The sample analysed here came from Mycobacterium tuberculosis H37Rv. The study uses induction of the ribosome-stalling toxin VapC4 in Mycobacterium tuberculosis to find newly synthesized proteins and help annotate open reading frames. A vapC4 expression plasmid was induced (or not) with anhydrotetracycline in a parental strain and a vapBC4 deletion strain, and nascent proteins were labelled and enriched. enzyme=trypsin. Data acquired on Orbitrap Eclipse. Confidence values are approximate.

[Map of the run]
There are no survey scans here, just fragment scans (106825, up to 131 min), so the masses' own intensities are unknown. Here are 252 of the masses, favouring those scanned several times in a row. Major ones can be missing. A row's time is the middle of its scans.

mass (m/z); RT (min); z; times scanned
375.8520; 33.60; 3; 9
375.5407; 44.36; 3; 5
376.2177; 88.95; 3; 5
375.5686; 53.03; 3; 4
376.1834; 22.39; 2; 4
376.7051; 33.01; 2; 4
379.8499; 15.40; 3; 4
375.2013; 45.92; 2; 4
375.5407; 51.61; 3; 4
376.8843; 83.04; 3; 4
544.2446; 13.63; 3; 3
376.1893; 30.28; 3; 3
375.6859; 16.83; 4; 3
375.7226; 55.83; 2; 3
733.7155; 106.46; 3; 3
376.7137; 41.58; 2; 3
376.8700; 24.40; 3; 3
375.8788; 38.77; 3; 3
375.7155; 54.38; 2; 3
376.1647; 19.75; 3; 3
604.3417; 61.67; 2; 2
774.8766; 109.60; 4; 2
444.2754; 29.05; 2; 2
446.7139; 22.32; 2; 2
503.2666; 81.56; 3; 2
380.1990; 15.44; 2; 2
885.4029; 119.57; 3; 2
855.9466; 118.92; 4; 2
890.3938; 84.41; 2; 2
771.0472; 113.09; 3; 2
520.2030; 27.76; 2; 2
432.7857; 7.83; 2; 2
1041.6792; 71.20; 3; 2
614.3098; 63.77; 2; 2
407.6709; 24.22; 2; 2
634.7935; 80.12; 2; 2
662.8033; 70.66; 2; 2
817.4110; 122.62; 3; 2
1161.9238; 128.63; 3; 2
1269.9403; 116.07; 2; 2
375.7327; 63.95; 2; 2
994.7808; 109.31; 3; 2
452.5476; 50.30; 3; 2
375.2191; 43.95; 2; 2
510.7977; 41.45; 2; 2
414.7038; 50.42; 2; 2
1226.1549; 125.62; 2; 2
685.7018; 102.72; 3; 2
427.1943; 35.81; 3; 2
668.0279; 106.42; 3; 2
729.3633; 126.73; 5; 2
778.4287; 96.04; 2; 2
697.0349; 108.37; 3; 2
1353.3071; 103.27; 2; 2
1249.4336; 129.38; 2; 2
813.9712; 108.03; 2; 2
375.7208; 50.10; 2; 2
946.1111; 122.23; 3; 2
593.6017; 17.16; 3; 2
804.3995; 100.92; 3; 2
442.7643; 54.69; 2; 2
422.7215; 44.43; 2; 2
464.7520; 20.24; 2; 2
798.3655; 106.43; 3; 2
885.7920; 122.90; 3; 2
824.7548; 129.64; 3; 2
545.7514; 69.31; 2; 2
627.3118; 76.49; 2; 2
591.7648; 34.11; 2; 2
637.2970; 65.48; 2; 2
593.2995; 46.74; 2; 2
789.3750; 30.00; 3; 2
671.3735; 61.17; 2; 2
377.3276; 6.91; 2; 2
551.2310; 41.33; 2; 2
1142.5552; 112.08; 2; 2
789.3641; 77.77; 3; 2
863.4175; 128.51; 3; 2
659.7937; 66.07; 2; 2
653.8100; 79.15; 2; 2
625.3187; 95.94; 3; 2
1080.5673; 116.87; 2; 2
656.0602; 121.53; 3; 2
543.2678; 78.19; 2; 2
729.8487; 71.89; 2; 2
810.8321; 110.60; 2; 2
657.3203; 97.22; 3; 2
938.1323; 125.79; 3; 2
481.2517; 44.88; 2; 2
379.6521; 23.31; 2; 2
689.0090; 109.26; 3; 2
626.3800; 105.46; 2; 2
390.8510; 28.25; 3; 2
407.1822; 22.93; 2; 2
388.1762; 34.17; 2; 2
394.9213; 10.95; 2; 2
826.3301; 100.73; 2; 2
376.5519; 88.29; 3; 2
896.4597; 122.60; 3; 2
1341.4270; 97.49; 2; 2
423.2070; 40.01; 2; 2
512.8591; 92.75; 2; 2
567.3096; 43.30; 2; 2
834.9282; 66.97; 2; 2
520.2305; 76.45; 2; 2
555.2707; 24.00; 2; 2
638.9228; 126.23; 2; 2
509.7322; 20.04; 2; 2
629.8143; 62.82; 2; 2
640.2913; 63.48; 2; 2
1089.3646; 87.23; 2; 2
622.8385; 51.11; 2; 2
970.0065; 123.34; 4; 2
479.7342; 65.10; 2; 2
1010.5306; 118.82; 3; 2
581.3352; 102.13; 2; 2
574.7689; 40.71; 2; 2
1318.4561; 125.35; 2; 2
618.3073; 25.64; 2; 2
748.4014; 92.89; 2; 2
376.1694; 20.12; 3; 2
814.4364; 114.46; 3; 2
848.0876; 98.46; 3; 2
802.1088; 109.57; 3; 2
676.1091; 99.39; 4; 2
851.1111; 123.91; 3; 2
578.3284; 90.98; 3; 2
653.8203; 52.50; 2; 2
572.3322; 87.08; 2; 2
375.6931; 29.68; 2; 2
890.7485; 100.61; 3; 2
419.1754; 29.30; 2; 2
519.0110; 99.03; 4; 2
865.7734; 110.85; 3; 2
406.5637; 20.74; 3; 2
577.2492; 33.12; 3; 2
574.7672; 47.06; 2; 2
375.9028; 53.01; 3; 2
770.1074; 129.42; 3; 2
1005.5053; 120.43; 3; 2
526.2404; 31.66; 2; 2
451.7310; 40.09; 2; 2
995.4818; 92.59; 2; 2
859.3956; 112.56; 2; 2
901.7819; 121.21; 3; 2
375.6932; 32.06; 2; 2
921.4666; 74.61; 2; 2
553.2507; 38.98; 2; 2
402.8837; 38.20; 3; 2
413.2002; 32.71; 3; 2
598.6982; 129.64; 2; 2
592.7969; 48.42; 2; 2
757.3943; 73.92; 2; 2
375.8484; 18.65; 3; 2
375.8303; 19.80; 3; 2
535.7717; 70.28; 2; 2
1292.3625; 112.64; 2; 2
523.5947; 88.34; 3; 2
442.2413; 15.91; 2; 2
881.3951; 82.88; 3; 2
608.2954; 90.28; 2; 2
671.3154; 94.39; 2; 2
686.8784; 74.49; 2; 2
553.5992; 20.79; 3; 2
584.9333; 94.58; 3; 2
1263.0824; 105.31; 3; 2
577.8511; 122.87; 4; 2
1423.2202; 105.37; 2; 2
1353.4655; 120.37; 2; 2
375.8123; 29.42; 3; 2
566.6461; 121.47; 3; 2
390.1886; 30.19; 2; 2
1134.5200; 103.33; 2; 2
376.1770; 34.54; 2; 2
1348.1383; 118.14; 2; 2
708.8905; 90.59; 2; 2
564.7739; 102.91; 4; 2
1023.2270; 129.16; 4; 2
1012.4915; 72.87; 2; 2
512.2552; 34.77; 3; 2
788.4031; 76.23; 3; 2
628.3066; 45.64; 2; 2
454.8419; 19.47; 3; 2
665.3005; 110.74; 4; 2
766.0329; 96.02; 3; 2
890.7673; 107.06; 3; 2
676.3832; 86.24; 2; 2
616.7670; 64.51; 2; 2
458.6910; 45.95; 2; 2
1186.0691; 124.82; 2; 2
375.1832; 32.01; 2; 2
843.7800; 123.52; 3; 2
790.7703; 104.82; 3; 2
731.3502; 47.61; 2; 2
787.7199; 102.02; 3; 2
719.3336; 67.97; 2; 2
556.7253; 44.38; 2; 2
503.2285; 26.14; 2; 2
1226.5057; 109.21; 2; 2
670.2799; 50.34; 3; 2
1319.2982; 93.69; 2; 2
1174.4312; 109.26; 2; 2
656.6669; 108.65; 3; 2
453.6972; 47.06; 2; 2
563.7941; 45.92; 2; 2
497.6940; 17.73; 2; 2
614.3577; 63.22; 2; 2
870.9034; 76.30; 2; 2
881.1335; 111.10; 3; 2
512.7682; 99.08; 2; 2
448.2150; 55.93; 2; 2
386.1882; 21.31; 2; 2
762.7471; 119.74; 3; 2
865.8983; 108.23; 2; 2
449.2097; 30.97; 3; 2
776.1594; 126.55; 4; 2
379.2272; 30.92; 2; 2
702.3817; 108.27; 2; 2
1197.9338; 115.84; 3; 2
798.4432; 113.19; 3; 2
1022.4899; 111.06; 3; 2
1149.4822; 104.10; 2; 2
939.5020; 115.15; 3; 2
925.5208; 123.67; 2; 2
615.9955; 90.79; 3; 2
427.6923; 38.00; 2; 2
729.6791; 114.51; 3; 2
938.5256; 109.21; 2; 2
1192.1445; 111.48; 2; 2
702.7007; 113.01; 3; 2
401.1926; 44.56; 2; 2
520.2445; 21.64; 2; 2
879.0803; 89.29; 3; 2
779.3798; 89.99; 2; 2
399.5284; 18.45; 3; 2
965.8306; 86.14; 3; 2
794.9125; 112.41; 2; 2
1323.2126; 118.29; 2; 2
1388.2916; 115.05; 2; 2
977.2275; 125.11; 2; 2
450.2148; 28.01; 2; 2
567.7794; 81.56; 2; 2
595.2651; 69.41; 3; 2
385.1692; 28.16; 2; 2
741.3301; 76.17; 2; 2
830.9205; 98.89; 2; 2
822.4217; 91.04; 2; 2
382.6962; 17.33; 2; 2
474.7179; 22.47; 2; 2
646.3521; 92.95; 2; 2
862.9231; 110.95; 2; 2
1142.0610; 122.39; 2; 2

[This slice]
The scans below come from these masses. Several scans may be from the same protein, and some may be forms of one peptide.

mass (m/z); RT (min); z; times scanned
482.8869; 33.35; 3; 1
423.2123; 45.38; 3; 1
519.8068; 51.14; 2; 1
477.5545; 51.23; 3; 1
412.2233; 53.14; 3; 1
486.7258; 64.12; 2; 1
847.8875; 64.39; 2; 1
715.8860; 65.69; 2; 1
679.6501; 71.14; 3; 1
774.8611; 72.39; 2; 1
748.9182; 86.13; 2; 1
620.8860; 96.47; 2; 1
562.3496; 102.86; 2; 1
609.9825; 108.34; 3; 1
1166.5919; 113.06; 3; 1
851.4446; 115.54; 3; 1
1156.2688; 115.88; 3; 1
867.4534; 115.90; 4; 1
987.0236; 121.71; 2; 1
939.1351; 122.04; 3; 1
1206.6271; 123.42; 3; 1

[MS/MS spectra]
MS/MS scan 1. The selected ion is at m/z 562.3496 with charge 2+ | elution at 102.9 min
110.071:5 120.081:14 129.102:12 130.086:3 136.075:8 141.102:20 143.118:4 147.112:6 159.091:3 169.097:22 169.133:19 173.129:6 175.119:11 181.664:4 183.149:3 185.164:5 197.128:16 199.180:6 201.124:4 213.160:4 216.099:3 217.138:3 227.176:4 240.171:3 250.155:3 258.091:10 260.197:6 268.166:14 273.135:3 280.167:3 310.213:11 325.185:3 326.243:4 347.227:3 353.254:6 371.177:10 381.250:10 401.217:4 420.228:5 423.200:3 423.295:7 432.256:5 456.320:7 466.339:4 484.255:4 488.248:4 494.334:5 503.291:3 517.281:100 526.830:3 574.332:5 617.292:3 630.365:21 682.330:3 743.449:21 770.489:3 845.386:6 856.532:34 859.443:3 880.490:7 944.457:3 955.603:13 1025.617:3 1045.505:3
Assigned peaks: 147.112: y(1) +K | 260.197: y(2) +L | 420.228: y(3) +C[Carbamidomethyl] | 517.281: y(4) +P | 630.365: y(5) +I | 743.449: y(6) +L | 856.532: y(7) +L | 955.603: y(8) +V | 526.830: y(9)++ +P | 169.097: b(2) +AP | 268.166: b(3) +V | 381.250: b(4) +L | 494.334: b(5) +L | 129.102: y(1)-H2O | 130.086: y(1)-NH3 | 250.155: b(3)-H2O | 141.102: a(2) | 240.171: a(3) | 353.254: a(4) | 466.339: a(5) | 169.133: internal PV-CO | 185.164: internal VL-CO | 197.128: internal PV | 199.180: internal LL-CO | 213.160: internal VL | 227.176: internal LL | 258.091: internal PC[Carbamidomethyl] | 310.213: internal PVL | 326.243: internal VLL | 371.177: internal IPC[Carbamidomethyl] | 423.295: internal PVLL
Top hit: APVLLIPC[Carbamidomethyl]LK
Match probability: 99%
Other contenders: nothing close
From: Possible oxidoreductase (Rv3368c, O50397)

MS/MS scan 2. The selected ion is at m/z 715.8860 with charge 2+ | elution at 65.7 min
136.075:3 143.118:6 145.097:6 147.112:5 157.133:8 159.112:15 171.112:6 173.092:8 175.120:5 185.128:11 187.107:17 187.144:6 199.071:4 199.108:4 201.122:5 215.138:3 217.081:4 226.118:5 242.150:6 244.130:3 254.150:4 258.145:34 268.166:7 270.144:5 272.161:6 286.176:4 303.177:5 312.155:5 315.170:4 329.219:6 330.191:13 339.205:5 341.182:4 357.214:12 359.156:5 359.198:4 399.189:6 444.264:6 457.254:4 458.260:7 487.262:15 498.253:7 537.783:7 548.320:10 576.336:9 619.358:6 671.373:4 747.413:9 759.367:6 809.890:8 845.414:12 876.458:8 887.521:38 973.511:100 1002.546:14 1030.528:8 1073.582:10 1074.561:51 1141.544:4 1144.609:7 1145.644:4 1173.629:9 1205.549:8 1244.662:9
Assigned peaks: 175.120: y(1) +R | 548.320: y(4) +PLY | 619.358: y(5) +A | 747.413: y(6) +Q | 876.458: y(7) +E | 973.511: y(8) +P | 487.262: y(8)++ | 1074.561: y(9) +T | 537.783: y(9)++ | 1173.629: y(10) +V | 1244.662: y(11) +A | 187.107: b(2) +SV | 258.145: b(3) +A | 357.214: b(4) +V | 458.260: b(5) +T | 339.205: b(4)-H2O | 159.112: a(2) | 329.219: a(4) | 143.118: internal VA-CO | 171.112: internal VA | 199.108: internal TP | 201.122: internal VT | 254.150: internal AVT-H2O | 272.161: internal AVT | 136.075: Y immonium
Top hit: SVAVTPEQAPLYR
Match probability: 99%
Other contenders: nothing close
From: Probable multifunctional mycocerosic acid synthase membrane-associated Mas (mas, I6Y231)
Likely interfering peptide: LATAADPTISQTLK/2 at m/z 715.40, with 147.112: y(1) | 185.128: b(2) | 286.176: b(3) | 576.336: y(5) | 887.521: y(8) | 1002.546: y(9) | 1073.582: y(10)

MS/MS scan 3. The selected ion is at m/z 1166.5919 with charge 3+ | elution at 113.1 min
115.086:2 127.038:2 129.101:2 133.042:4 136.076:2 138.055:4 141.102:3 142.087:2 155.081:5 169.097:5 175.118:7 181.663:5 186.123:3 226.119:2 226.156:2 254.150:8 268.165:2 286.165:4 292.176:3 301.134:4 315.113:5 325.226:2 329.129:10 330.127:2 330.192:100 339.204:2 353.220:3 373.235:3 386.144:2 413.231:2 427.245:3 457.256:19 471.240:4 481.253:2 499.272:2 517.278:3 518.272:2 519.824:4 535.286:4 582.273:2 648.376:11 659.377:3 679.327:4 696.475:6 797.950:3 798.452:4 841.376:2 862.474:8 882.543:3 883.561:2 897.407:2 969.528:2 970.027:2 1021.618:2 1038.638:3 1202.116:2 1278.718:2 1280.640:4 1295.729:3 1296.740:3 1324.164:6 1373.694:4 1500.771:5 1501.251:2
Assigned peaks: 175.118: y(1) +R | 696.475: y(6) | 882.543: y(8) +GE | 1038.638: y(9) +R | 519.824: y(9)++ | 1295.729: y(12) +AAD | 648.376: y(12)++ | 797.950: y(15)++ +ALD | 862.474: y(16)++ +E | 969.528: y(18)++ +VD | 1280.640: y(24)++ | 1324.164: y(25)++ +S | 1373.694: y(26)++ +V | 268.165: b(3) +GLP | 339.204: b(4) +A | 1021.618: y(9)-NH3 | 1278.718: y(12)-NH3 | 254.150: internal PGV | 315.113: internal C[Carbamidomethyl]PG | 329.129: internal PAC[Carbamidomethyl] | 353.220: internal PGVV | 582.273: internal PAC[Carbamidomethyl]PGV | 133.042: C(cam) immonium | 136.076: Y immonium | 798.452: y(15)++ iso1 | 970.027: y(18)++ iso1 | 1296.740: y(12) iso1
Top hit: GLPAC[Carbamidomethyl]PGVVSGTAYTEVDEALDAADRGEPVILVR
Match probability: 90%
Other contenders: nothing close
From: Probable pyruvate, phosphate dikinase PpdK (ppdK, O06579)

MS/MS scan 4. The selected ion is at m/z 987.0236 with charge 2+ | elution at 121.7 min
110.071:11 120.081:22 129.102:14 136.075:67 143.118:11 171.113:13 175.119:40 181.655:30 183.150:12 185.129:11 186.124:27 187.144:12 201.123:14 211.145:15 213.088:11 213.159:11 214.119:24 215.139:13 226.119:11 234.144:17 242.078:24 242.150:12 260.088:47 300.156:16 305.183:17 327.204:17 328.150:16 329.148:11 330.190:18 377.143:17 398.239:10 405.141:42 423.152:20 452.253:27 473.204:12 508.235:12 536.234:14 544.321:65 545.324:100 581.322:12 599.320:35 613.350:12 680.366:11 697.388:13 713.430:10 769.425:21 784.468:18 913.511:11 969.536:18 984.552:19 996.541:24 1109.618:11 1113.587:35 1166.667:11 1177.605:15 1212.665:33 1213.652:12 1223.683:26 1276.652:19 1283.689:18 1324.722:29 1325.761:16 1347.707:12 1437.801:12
Assigned peaks: 234.144: y(2) +SK | 305.183: y(3) +A | 452.253: y(4) +F | 599.320: y(5) +F | 769.425: y(7) +GL | 996.541: y(10) +GGL | 1109.618: y(11) +L | 1166.667: y(12) +G | 1223.683: y(13) +G | 1324.722: y(14) +T | 1437.801: y(15) +I | 260.088: b(3) +DGS | 423.152: b(4) +Y | 536.234: b(5) +I | 129.102: y(1)-H2O | 242.078: b(3)-H2O | 405.141: b(4)-H2O | 120.081: F immonium | 136.075: Y immonium
Top hit: DGSYIITGGLGGLGLFFASK
Match probability: 99%
Other contenders: nothing close
From: Probable multifunctional mycocerosic acid synthase membrane-associated Mas (mas, I6Y231)

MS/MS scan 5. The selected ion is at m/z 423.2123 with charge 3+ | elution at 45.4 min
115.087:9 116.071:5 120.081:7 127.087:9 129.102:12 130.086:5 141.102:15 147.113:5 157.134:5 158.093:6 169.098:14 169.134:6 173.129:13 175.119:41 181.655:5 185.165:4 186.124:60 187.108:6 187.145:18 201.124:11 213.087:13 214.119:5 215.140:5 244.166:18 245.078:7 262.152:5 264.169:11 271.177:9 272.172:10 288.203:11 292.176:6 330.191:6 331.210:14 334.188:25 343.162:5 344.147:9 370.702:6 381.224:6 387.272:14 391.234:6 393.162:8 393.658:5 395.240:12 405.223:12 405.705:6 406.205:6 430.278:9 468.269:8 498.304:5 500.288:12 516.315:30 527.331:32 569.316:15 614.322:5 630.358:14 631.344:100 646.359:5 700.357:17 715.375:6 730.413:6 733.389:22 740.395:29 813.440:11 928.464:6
Assigned peaks: 175.119: y(1) +R | 468.269: y(4) +GVH | 569.316: y(5) +T | 700.357: y(6) +M | 813.440: y(7) +I | 928.464: y(8) +D | 158.093: y(1)-NH3
Top hit: AGNPDIMTGVHR
Match probability: 90%
Other contenders: nothing close
From: Urease subunit alpha (ureC, P9WFF1)

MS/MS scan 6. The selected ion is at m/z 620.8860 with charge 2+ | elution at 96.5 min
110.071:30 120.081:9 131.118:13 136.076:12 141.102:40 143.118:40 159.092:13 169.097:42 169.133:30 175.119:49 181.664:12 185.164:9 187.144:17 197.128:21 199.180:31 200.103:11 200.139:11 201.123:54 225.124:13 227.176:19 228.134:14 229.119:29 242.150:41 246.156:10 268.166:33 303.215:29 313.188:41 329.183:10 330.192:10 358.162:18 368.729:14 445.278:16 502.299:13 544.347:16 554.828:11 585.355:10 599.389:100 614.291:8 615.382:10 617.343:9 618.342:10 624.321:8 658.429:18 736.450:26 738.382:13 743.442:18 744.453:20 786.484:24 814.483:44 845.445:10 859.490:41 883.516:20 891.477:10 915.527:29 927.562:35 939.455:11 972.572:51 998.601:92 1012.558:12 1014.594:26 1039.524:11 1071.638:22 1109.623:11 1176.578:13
Assigned peaks: 175.119: y(1) +R | 658.429: y(6) | 786.484: y(7) +Q | 915.527: y(8) +E | 1014.594: y(9) +V | 227.176: b(2) +LL | 199.180: a(2)
Top hit: LLVEQASVILR
Match probability: 90%
Other contenders: nothing close
From: Probable multifunctional mycocerosic acid synthase membrane-associated Mas (mas, I6Y231)
Likely interfering peptide: IQALAQIIVDR/2 at m/z 620.37, with 242.150: b(2) | 313.188: b(3) | 502.299: y(4) | 615.382: y(5) | 743.442: y(6) | 814.483: y(7) | 927.562: y(8) | 998.601: y(9)

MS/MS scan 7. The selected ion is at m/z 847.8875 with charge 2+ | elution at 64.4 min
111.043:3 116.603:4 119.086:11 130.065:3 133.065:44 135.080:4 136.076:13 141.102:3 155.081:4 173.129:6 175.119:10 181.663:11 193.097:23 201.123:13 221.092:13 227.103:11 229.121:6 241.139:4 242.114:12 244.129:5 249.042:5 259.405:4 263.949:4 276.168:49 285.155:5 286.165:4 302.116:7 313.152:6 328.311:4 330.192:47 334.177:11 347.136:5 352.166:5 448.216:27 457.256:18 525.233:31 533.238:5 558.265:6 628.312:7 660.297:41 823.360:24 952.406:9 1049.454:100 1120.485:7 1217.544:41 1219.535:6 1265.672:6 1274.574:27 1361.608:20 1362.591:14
Assigned peaks: 175.119: y(1) +R | 276.168: y(2) +T | 448.216: y(4) +GD | 660.297: y(6) +PD | 823.360: y(7) +Y | 952.406: y(8) +E | 1049.454: y(9) +P | 525.233: y(9)++ | 1120.485: y(10) +A | 1217.544: y(11) +P | 1274.574: y(12) +G | 1361.608: y(13) +S | 221.092: b(2) +GY | 334.177: b(3) +L | 628.312: b(7)-H2O | 193.097: a(2) | 155.081: internal GP | 173.129: internal LS-CO | 201.123: internal LS | 227.103: internal PE | 242.114: internal SGP | 313.152: internal SGPA | 136.076: Y immonium
Top hit: GYLSGPAPEYPDGDTR
Match probability: 99%
Other contenders: nothing close
From: Possible oxidoreductase (Rv3368c, O50397)

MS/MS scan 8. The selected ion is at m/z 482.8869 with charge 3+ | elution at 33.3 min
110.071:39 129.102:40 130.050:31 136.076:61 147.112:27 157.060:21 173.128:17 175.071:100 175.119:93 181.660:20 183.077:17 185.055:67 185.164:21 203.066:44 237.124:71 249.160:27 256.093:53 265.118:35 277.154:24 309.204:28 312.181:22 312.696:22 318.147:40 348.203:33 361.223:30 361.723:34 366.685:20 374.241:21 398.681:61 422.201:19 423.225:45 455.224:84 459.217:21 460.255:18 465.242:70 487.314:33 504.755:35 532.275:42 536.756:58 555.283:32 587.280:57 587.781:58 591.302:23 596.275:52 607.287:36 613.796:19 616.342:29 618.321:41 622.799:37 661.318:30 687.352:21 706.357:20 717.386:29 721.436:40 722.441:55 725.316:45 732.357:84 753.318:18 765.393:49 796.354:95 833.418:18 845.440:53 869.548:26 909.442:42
Assigned peaks: 175.119: y(1) +R | 312.181: y(2) +H | 459.217: y(3) +M[Oxidation] | 596.275: y(4) +H | 725.316: y(5) +E | 796.354: y(6) +A | 398.681: y(6)++ | 909.442: y(7) +L | 455.224: y(7)++ | 536.756: y(8)++ +Y | 587.280: y(9)++ +T | 622.799: y(10)++ +A | 203.066: b(2) +DS | 532.275: y(4)-CH4SO | 661.318: y(5)-CH4SO | 732.357: y(6)-CH4SO | 366.685: y(6)-CH4SO++ | 845.440: y(7)-CH4SO | 423.225: y(7)-CH4SO++ | 504.755: y(8)-CH4SO++ | 555.283: y(9)-CH4SO++ | 613.796: y(10)-H2O++ | 185.055: b(2)-H2O | 256.093: b(3)-H2O | 175.071: a(2) | 237.124: internal TY-CO | 249.160: internal YL-CO | 265.118: internal TY | 277.154: internal YL | 110.071: H immonium | 136.076: Y immonium | 587.781: y(9)++ iso1
Top hit: DSATYLAEHM[Oxidation]HR
Match probability: 99%
Other contenders: nothing close
From: Possible oxidoreductase (Rv3368c, O50397)

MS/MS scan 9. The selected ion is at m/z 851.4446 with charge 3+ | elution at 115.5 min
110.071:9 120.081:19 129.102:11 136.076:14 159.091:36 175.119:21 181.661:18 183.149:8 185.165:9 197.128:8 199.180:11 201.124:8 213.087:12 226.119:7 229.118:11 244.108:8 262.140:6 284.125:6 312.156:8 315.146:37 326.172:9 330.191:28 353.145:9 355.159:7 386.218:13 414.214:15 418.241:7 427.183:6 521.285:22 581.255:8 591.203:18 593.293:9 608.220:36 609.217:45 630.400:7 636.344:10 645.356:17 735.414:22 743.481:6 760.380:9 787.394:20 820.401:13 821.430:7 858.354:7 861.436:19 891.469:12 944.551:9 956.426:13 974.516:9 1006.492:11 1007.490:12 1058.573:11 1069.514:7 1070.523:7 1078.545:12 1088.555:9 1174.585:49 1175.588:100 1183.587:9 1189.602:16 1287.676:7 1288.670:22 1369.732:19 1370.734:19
Assigned peaks: 175.119: y(1) +R | 645.356: y(5) | 760.380: y(6) +D | 861.436: y(7) +T | 974.516: y(8) +I | 1088.555: y(9) +N | 1189.602: y(10) +T | 636.344: b(7) | 735.414: b(8) +V | 1078.545: b(11) +VED | 129.102: a(2) | 110.071: H immonium
Top hit: GVLHSAAVVEDATLTNITDELIDR
Match probability: 90%
Other contenders: nothing close
From: Probable multifunctional mycocerosic acid synthase membrane-associated Mas (mas, I6Y231)
Likely interfering peptide: AGWVLPADAIADFAAGR/2 at m/z 850.94, with 315.146: b(3) | 414.214: b(4) | 521.285: y(5) | 891.469: y(9) | 1006.492: y(10) | 1174.585: y(12)

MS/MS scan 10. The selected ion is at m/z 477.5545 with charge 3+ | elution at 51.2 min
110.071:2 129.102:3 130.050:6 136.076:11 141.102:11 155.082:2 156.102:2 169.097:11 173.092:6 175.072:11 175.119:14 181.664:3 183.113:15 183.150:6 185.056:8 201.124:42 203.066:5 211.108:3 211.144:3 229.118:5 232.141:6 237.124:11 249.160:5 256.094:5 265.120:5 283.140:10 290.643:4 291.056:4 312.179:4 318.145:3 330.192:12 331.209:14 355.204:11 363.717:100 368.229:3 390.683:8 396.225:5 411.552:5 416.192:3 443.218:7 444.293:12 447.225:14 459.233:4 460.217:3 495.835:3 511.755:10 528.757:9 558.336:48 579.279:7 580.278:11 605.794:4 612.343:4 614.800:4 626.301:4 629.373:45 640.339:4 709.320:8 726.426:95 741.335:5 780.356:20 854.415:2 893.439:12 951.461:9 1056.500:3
Compared with scan 8, the neutral mass is about 16.00 Da lighter. Recurring here: that scan's b(2), y(1) and y(2). Shifted by that mass, divided by the ion's charge: that scan's y(3) to 443.218, y(4) to 580.278, y(5) to 709.320, y(6) to 780.356, y(6)++ to 390.683.
Assigned peaks: 175.119: y(1) +R | 312.179: y(2) +H | 443.218: y(3) +M | 580.278: y(4) +H | 290.643: y(4)++ | 709.320: y(5) +E | 780.356: y(6) +A | 390.683: y(6)++ | 893.439: y(7) +L | 447.225: y(7)++ | 1056.500: y(8) +Y | 528.757: y(8)++ | 579.279: y(9)++ +T | 614.800: y(10)++ +A | 203.066: b(2) +DS | 605.794: y(10)-H2O++ | 185.056: b(2)-H2O | 256.094: b(3)-H2O | 175.072: a(2) | 110.071: H immonium | 136.076: Y immonium
Top hit: DSATYLAEHMHR
Match probability: 99%
Other contenders: nothing close
From: Possible oxidoreductase (Rv3368c, O50397)
Likely interfering peptide: EVPANLVGR/2 at m/z 477.77, with 229.118: b(2) | 232.141: y(2) | 331.209: y(3) | 444.293: y(4) | 558.336: y(5) | 629.373: y(6) | 726.426: y(7)

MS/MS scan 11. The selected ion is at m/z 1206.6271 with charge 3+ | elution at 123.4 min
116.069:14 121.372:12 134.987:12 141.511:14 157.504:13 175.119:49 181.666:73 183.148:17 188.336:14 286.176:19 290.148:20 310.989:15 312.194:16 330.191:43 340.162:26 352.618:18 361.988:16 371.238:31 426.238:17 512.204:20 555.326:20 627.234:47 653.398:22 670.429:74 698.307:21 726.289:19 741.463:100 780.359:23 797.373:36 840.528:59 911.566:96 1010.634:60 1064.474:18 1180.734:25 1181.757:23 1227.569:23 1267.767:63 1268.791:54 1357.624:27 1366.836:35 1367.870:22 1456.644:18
Assigned peaks: 175.119: y(1) +R | 670.429: y(6) | 741.463: y(7) +A | 371.238: y(7)++ | 840.528: y(8) +V | 911.566: y(9) +A | 1010.634: y(10) +V | 1180.734: y(12) +GL | 1267.767: y(13) +S | 1366.836: y(14) +V | 426.238: b(4) | 797.373: b(8) | 1227.569: b(12) | 653.398: y(6)-NH3 | 780.359: b(8)-NH3 | 286.176: internal VVS | 340.162: internal PGGQ
Top hit: NPITGANEPFGEWLPGGQGDDVVSGLVAVAPITALR
Match probability: 90%
Other contenders: nothing close
From: Probable pyruvate, phosphate dikinase PpdK (ppdK, O06579)

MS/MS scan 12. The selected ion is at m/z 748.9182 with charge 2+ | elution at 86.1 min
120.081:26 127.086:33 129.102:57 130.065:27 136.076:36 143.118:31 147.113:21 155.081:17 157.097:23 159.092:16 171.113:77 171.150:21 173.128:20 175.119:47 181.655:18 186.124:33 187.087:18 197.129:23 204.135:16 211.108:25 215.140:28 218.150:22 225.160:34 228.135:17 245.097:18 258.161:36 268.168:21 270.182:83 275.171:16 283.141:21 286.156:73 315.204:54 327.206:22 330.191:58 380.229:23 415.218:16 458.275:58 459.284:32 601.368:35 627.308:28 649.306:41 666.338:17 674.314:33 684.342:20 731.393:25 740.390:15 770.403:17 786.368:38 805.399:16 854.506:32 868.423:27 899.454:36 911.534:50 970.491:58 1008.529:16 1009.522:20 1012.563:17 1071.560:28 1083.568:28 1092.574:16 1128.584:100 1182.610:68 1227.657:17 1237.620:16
Assigned peaks: 147.113: y(1) +K | 204.135: y(2) +G | 275.171: y(3) +A | 601.368: y(7) | 854.506: y(10) +PGV | 911.534: y(11) +G | 1071.560: y(12) +C[Carbamidomethyl] | 1128.584: y(13) +G | 1227.657: y(14) +V | 171.113: b(2) +VA | 270.182: b(3) +V | 129.102: y(1)-H2O | 186.124: y(2)-H2O | 143.118: a(2) | 228.135: internal GVA | 327.206: internal AVVG
Top hit: VAVVGC[Carbamidomethyl]GPGVAAALAGK
Match probability: 99%
Other contenders: nothing close
From: Probable pyruvate, phosphate dikinase PpdK (ppdK, O06579)

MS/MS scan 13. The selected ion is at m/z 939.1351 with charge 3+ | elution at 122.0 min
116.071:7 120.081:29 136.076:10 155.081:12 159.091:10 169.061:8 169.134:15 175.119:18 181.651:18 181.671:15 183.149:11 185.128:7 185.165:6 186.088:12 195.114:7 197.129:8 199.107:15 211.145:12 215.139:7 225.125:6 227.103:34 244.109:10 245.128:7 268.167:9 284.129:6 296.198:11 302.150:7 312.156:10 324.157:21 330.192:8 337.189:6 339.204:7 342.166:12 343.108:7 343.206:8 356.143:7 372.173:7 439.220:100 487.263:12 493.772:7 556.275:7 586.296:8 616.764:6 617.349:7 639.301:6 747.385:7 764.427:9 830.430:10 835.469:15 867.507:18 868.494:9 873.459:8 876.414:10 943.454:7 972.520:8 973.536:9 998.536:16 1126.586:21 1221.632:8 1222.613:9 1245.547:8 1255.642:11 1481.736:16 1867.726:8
Assigned peaks: 175.119: y(1) +R | 617.349: y(5) | 764.427: y(6) +F | 835.469: y(7) +A | 998.536: y(8) +Y | 1126.586: y(10) +GA | 1255.642: y(11) +E | 1481.736: y(13) +PE | 876.414: b(9) | 155.081: b(2)-H2O | 302.150: b(3)-H2O | 356.143: internal PEE | 487.263: internal EIMI | 120.081: F immonium | 136.076: Y immonium
Top hit: ATFLAEGGEIMITPEEGAYAFETLVR
Match probability: 90%
Other contenders: nothing close
From: Probable multifunctional mycocerosic acid synthase membrane-associated Mas (mas, I6Y231)

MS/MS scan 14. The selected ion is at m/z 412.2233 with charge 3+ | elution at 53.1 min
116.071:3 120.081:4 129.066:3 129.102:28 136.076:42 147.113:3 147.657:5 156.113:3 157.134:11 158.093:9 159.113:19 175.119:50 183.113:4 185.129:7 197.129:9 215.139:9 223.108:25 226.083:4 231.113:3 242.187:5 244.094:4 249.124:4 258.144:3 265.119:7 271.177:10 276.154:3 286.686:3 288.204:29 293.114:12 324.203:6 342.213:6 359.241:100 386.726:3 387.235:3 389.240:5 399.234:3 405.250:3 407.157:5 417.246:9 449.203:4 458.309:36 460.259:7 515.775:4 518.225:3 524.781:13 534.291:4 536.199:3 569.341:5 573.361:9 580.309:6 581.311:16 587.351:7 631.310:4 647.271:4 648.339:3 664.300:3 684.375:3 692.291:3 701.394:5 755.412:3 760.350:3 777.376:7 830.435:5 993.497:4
Assigned peaks: 175.119: y(1) +R | 286.686: y(4)++ +QIR | 386.726: y(6)++ +AE | 460.259: y(7)++ +F | 524.781: y(8)++ +E | 158.093: y(1)-NH3 | 684.375: y(5)-NH3 | 755.412: y(6)-NH3 | 515.775: y(8)-H2O++ | 159.113: a(2) | 120.081: F immonium
Top hit: SVEFAEQIRR
Match probability: 98%
Other contenders: nothing close
From: Probable multifunctional mycocerosic acid synthase membrane-associated Mas (mas, I6Y231)

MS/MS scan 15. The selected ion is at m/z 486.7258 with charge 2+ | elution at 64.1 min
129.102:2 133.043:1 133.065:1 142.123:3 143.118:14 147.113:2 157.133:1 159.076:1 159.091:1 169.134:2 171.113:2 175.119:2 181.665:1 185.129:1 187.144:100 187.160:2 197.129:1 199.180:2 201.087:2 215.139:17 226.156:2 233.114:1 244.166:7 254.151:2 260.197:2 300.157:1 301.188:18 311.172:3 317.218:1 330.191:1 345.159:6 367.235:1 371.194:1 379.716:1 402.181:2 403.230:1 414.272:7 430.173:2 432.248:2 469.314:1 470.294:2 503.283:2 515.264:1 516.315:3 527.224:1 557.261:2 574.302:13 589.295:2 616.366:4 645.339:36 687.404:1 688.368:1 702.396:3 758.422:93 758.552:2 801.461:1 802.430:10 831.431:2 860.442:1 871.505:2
Assigned peaks: 233.114: y(2) +VD | 430.173: b(3) +WNE | 527.224: b(4) +P | 402.181: a(3) | 159.091: W immonium
Top hit: WNEPVNVD
Match probability: 90%
Other contenders: nothing close
From: Putative phthiocerol dimycocerosate transporter LppX (lppX, P9WK65)
Likely interfering peptide: TIIAC[Carbamidomethyl]IGPK/2 at m/z 486.78, with 147.113: y(1) | 215.139: b(2) | 244.166: y(2) | 301.188: y(3) | 414.272: y(4) | 574.302: y(5) | 645.339: y(6) | 758.422: y(7) | 871.505: y(8)

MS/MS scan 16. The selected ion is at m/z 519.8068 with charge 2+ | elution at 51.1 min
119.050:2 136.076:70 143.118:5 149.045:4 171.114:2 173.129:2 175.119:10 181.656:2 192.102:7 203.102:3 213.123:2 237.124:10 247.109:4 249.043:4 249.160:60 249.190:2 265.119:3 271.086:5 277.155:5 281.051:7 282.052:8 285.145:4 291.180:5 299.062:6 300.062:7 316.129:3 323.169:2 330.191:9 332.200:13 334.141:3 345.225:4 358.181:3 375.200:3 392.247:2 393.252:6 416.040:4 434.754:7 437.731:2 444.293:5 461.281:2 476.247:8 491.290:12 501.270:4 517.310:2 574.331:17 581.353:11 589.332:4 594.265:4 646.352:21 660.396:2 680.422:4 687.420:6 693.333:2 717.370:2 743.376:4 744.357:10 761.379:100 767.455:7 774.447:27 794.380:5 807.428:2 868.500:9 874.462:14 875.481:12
Assigned peaks: 175.119: y(1) +R | 345.225: y(3) +AV | 444.293: y(4) +V | 581.353: y(5) +H | 291.180: y(5)++ | 680.422: y(6) +V | 767.455: y(7) +S | 868.500: y(8) +T | 434.754: y(8)++ | 171.114: b(2) +GL | 332.200: y(6)-NH3++ | 143.118: a(2)
Top hit: GLTSVHVAVR
Match probability: 99%
Other contenders: nothing close
From: Putative phthiocerol dimycocerosate transporter LppX (lppX, P9WK65)
Likely interfering peptide: YLDGLTAER/2 at m/z 519.27, with 277.155: b(2) | 375.200: y(3) | 476.247: y(4) | 589.332: y(5) | 646.352: y(6) | 761.379: y(7) | 874.462: y(8)

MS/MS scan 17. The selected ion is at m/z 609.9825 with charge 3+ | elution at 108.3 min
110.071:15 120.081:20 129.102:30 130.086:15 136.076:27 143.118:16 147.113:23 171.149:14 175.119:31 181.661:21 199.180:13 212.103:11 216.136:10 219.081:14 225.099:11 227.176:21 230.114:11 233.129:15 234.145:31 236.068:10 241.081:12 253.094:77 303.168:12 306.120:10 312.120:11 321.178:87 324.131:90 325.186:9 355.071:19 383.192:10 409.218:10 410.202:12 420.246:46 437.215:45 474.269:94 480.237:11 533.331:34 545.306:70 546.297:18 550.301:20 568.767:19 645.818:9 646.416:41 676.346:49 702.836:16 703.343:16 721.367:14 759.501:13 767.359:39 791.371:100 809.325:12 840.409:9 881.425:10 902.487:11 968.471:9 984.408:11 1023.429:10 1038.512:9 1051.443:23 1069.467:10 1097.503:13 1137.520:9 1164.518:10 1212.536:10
Assigned peaks: none
Top hit: no confident match

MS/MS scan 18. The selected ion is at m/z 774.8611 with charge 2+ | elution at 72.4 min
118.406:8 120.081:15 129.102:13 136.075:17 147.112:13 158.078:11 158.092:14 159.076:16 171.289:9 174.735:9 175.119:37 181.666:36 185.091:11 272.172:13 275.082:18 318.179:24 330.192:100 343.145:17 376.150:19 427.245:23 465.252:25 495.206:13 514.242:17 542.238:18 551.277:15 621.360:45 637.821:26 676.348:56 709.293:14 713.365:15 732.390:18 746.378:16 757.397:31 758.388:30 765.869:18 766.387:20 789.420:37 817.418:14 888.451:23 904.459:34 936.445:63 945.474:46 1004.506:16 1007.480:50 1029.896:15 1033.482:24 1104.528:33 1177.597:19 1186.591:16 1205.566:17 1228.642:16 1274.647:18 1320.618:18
Assigned peaks: 147.112: y(1) +K | 318.179: y(4) +GGG | 465.252: y(5) +F | 936.445: y(10) | 1007.480: y(11) +A | 1177.597: y(13) +GL | 1274.647: y(14) +P | 637.821: y(14)++ | 275.082: b(3) +C[Carbamidomethyl]GG | 542.238: b(6) +PGL | 129.102: y(1)-H2O | 746.378: y(8)-H2O | 765.869: precursor-H2O++ | 120.081: F immonium
Top hit: C[Carbamidomethyl]GGPGLAGDEAVFGGGK
Match probability: 90%
Other contenders: nothing close
From: Urease subunit alpha (ureC, P9WFF1)

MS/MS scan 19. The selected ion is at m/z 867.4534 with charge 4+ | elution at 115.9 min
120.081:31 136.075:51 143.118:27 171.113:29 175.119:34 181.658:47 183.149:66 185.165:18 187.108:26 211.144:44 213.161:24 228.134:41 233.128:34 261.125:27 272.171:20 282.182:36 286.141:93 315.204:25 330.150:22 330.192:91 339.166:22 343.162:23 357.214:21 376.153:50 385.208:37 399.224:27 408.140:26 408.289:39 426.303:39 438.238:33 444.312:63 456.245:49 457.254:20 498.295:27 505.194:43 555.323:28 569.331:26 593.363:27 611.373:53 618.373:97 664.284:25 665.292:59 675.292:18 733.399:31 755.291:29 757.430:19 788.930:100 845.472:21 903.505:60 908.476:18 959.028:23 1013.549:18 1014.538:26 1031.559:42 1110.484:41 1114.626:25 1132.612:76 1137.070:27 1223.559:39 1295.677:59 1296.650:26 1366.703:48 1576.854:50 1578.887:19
Assigned peaks: 315.204: y(3) +PAK | 618.373: y(5) +FR | 733.399: y(6) +D | 903.505: y(8) +GI | 1031.559: y(9) +Q | 1132.612: y(10) +T | 1295.677: y(11) +Y | 1366.703: y(12) +A | 456.245: y(12)+++ | 1576.854: y(14) +PI | 788.930: y(14)++ | 845.472: y(15)++ +L | 959.028: y(18)++ +GGL | 171.113: b(2) +VA | 286.141: b(3) +D | 385.208: b(4) +V | 498.295: b(5) +L | 555.323: b(6) +G | 1013.549: y(9)-H2O | 1014.538: y(9)-NH3 | 143.118: a(2) | 357.214: a(4) | 183.149: internal IP-CO | 185.165: internal VL-CO | 211.144: internal IP | 213.161: internal VL | 228.134: internal GGL | 233.128: internal PY-CO | 261.125: internal PY | 282.182: internal PIA | 376.153: internal PYD | 399.224: internal ADVL | 408.140: internal YDE | 505.194: internal PYDE | 755.291: internal PYDEYS | 120.081: F immonium | 136.075: Y immonium
Top hit: VADVLGIPYDEYSQGGLLPIAYTQGIDFRPAK
Match probability: 99%
Other contenders: nothing close
From: Possible oxidoreductase (Rv3368c, O50397)

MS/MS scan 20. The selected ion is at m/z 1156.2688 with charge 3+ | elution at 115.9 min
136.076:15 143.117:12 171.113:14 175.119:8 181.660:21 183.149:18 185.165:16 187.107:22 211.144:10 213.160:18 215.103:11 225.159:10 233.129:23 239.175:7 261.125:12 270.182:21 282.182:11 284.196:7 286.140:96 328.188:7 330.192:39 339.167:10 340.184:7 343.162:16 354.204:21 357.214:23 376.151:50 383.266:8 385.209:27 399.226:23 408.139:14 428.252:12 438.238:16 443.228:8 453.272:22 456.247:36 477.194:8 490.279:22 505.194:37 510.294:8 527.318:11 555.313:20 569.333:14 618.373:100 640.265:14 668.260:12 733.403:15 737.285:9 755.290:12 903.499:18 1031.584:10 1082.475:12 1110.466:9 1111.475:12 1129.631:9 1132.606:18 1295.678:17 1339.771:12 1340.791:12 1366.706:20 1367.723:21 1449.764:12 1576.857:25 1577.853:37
Same neutral mass as scan 19, at another charge and at about the same time. Recurring here: that scan's b(6), y(5), y(6), y(8), y(10), y(11), y(12) and y(14).
Assigned peaks: 618.373: y(5) | 733.403: y(6) +D | 903.499: y(8) +GI | 1031.584: y(9) +Q | 1132.606: y(10) +T | 1295.678: y(11) +Y | 1366.706: y(12) +A | 1576.857: y(14) +PI | 171.113: b(2) +VA | 286.140: b(3) +D | 385.209: b(4) +V | 555.313: b(6) +LG | 143.117: a(2) | 357.214: a(4) | 527.318: a(6) | 270.182: internal VLG | 282.182: internal PIA | 284.196: internal LGI | 328.188: internal DVL | 376.151: internal PYD | 383.266: internal VLGI | 399.226: internal ADVL | 408.139: internal YDE | 505.194: internal PYDE | 668.260: internal PYDEY | 755.290: internal PYDEYS | 136.076: Y immonium | 1577.853: y(14) iso1
Top hit: VADVLGIPYDEYSQGGLLPIAYTQGIDFRPAK
Match probability: 90%
Other contenders: nothing close
From: Possible oxidoreductase (Rv3368c, O50397)

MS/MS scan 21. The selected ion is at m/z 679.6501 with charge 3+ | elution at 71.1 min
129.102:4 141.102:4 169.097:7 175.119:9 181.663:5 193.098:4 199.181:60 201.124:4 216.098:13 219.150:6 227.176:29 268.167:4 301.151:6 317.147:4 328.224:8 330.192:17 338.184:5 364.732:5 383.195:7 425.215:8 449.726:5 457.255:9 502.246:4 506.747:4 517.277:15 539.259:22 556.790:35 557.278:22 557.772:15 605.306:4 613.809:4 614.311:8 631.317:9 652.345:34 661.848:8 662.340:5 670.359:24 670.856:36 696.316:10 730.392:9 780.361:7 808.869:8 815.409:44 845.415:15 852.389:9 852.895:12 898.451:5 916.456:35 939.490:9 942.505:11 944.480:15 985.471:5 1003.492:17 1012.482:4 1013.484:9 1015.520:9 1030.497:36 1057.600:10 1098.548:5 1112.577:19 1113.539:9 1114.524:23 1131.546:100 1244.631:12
Assigned peaks: 175.119: y(1) +R | 517.277: y(4) +RGE | 696.316: y(12)++ | 780.361: y(14)++ +PA | 808.869: y(15)++ +G | 852.389: y(16)++ +S | 301.151: y(5)-NH3++ | 557.278: b(6)-H2O | 1114.524: b(11)-H2O | 193.098: a(2) | 852.895: y(16)++ iso1
Top hit: GYLSGPAPEYPDGDTRGER
Match probability: 90%
Other contenders: nothing close
From: Possible oxidoreductase (Rv3368c, O50397)
Likely interfering peptide: ILTNTYINSYR/2 at m/z 679.36, with 227.176: b(2) | 328.224: b(3) | 338.184: y(2) | 425.215: y(3) | 539.259: y(4) | 652.345: y(5) | 815.409: y(6) | 916.456: y(7) | 1030.497: y(8) | 1131.546: y(9) | 1244.631: y(10)

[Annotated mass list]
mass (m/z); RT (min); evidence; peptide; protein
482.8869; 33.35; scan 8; DSATYLAEHM[Oxidation]HR; Possible oxidoreductase (O50397)
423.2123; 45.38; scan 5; AGNPDIMTGVHR; ureC
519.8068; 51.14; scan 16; GLTSVHVAVR; lppX
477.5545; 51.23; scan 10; DSATYLAEHMHR; Possible oxidoreductase (O50397)
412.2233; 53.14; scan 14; SVEFAEQIRR; mas
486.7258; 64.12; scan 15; WNEPVNVD; lppX
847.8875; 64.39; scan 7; GYLSGPAPEYPDGDTR; Possible oxidoreductase (O50397)
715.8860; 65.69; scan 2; SVAVTPEQAPLYR; mas
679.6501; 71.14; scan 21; GYLSGPAPEYPDGDTRGER; Possible oxidoreductase (O50397)
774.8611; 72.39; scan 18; C[Carbamidomethyl]GGPGLAGDEAVFGGGK; ureC
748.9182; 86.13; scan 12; VAVVGC[Carbamidomethyl]GPGVAAALAGK; ppdK
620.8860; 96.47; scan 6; LLVEQASVILR; mas
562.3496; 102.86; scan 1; APVLLIPC[Carbamidomethyl]LK; Possible oxidoreductase (O50397)
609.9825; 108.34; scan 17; unlabelled; -
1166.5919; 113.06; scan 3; GLPAC[Carbamidomethyl]PGVVSGTAYTEVDEALDAADRGEPVILVR; ppdK
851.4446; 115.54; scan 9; GVLHSAAVVEDATLTNITDELIDR; mas
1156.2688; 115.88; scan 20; VADVLGIPYDEYSQGGLLPIAYTQGIDFRPAK; Possible oxidoreductase (O50397)
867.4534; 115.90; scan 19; VADVLGIPYDEYSQGGLLPIAYTQGIDFRPAK; Possible oxidoreductase (O50397)
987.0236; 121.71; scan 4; DGSYIITGGLGGLGLFFASK; mas
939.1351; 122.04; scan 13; ATFLAEGGEIMITPEEGAYAFETLVR; mas
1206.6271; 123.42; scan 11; NPITGANEPFGEWLPGGQGDDVVSGLVAVAPITALR; ppdK

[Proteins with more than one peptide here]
- Scans 1, 7, 8, 10, 19, 20 and 21: 5 peptides of Possible oxidoreductase (Rv3368c, O50397). These scans cover residues 75-93, 99-120 and 170-201 of its 214 residues.
- Scans 2, 4, 6, 9, 13 and 14: 6 peptides of Probable multifunctional mycocerosic acid synthase membrane-associated Mas (mas, I6Y231). These scans cover residues 1612-1621, 1750-1762, 1764-1783, 1847-1870, 1947-1972 and 2034-2044 of its 2111 residues.
- Scans 3, 11 and 12: 3 peptides of Probable pyruvate, phosphate dikinase PpdK (ppdK, O06579). These scans cover residues 227-262, 362-395 and 433-449 of its 490 residues.
- Scans 5 and 18: 2 peptides of Urease subunit alpha (ureC, P9WFF1). These scans cover residues 37-53 and 104-115 of its 577 residues.
- Scans 15 and 16: 2 peptides of Putative phthiocerol dimycocerosate transporter LppX (lppX, P9WK65). These scans cover residues 63-72 and 226-233 of its 233 residues.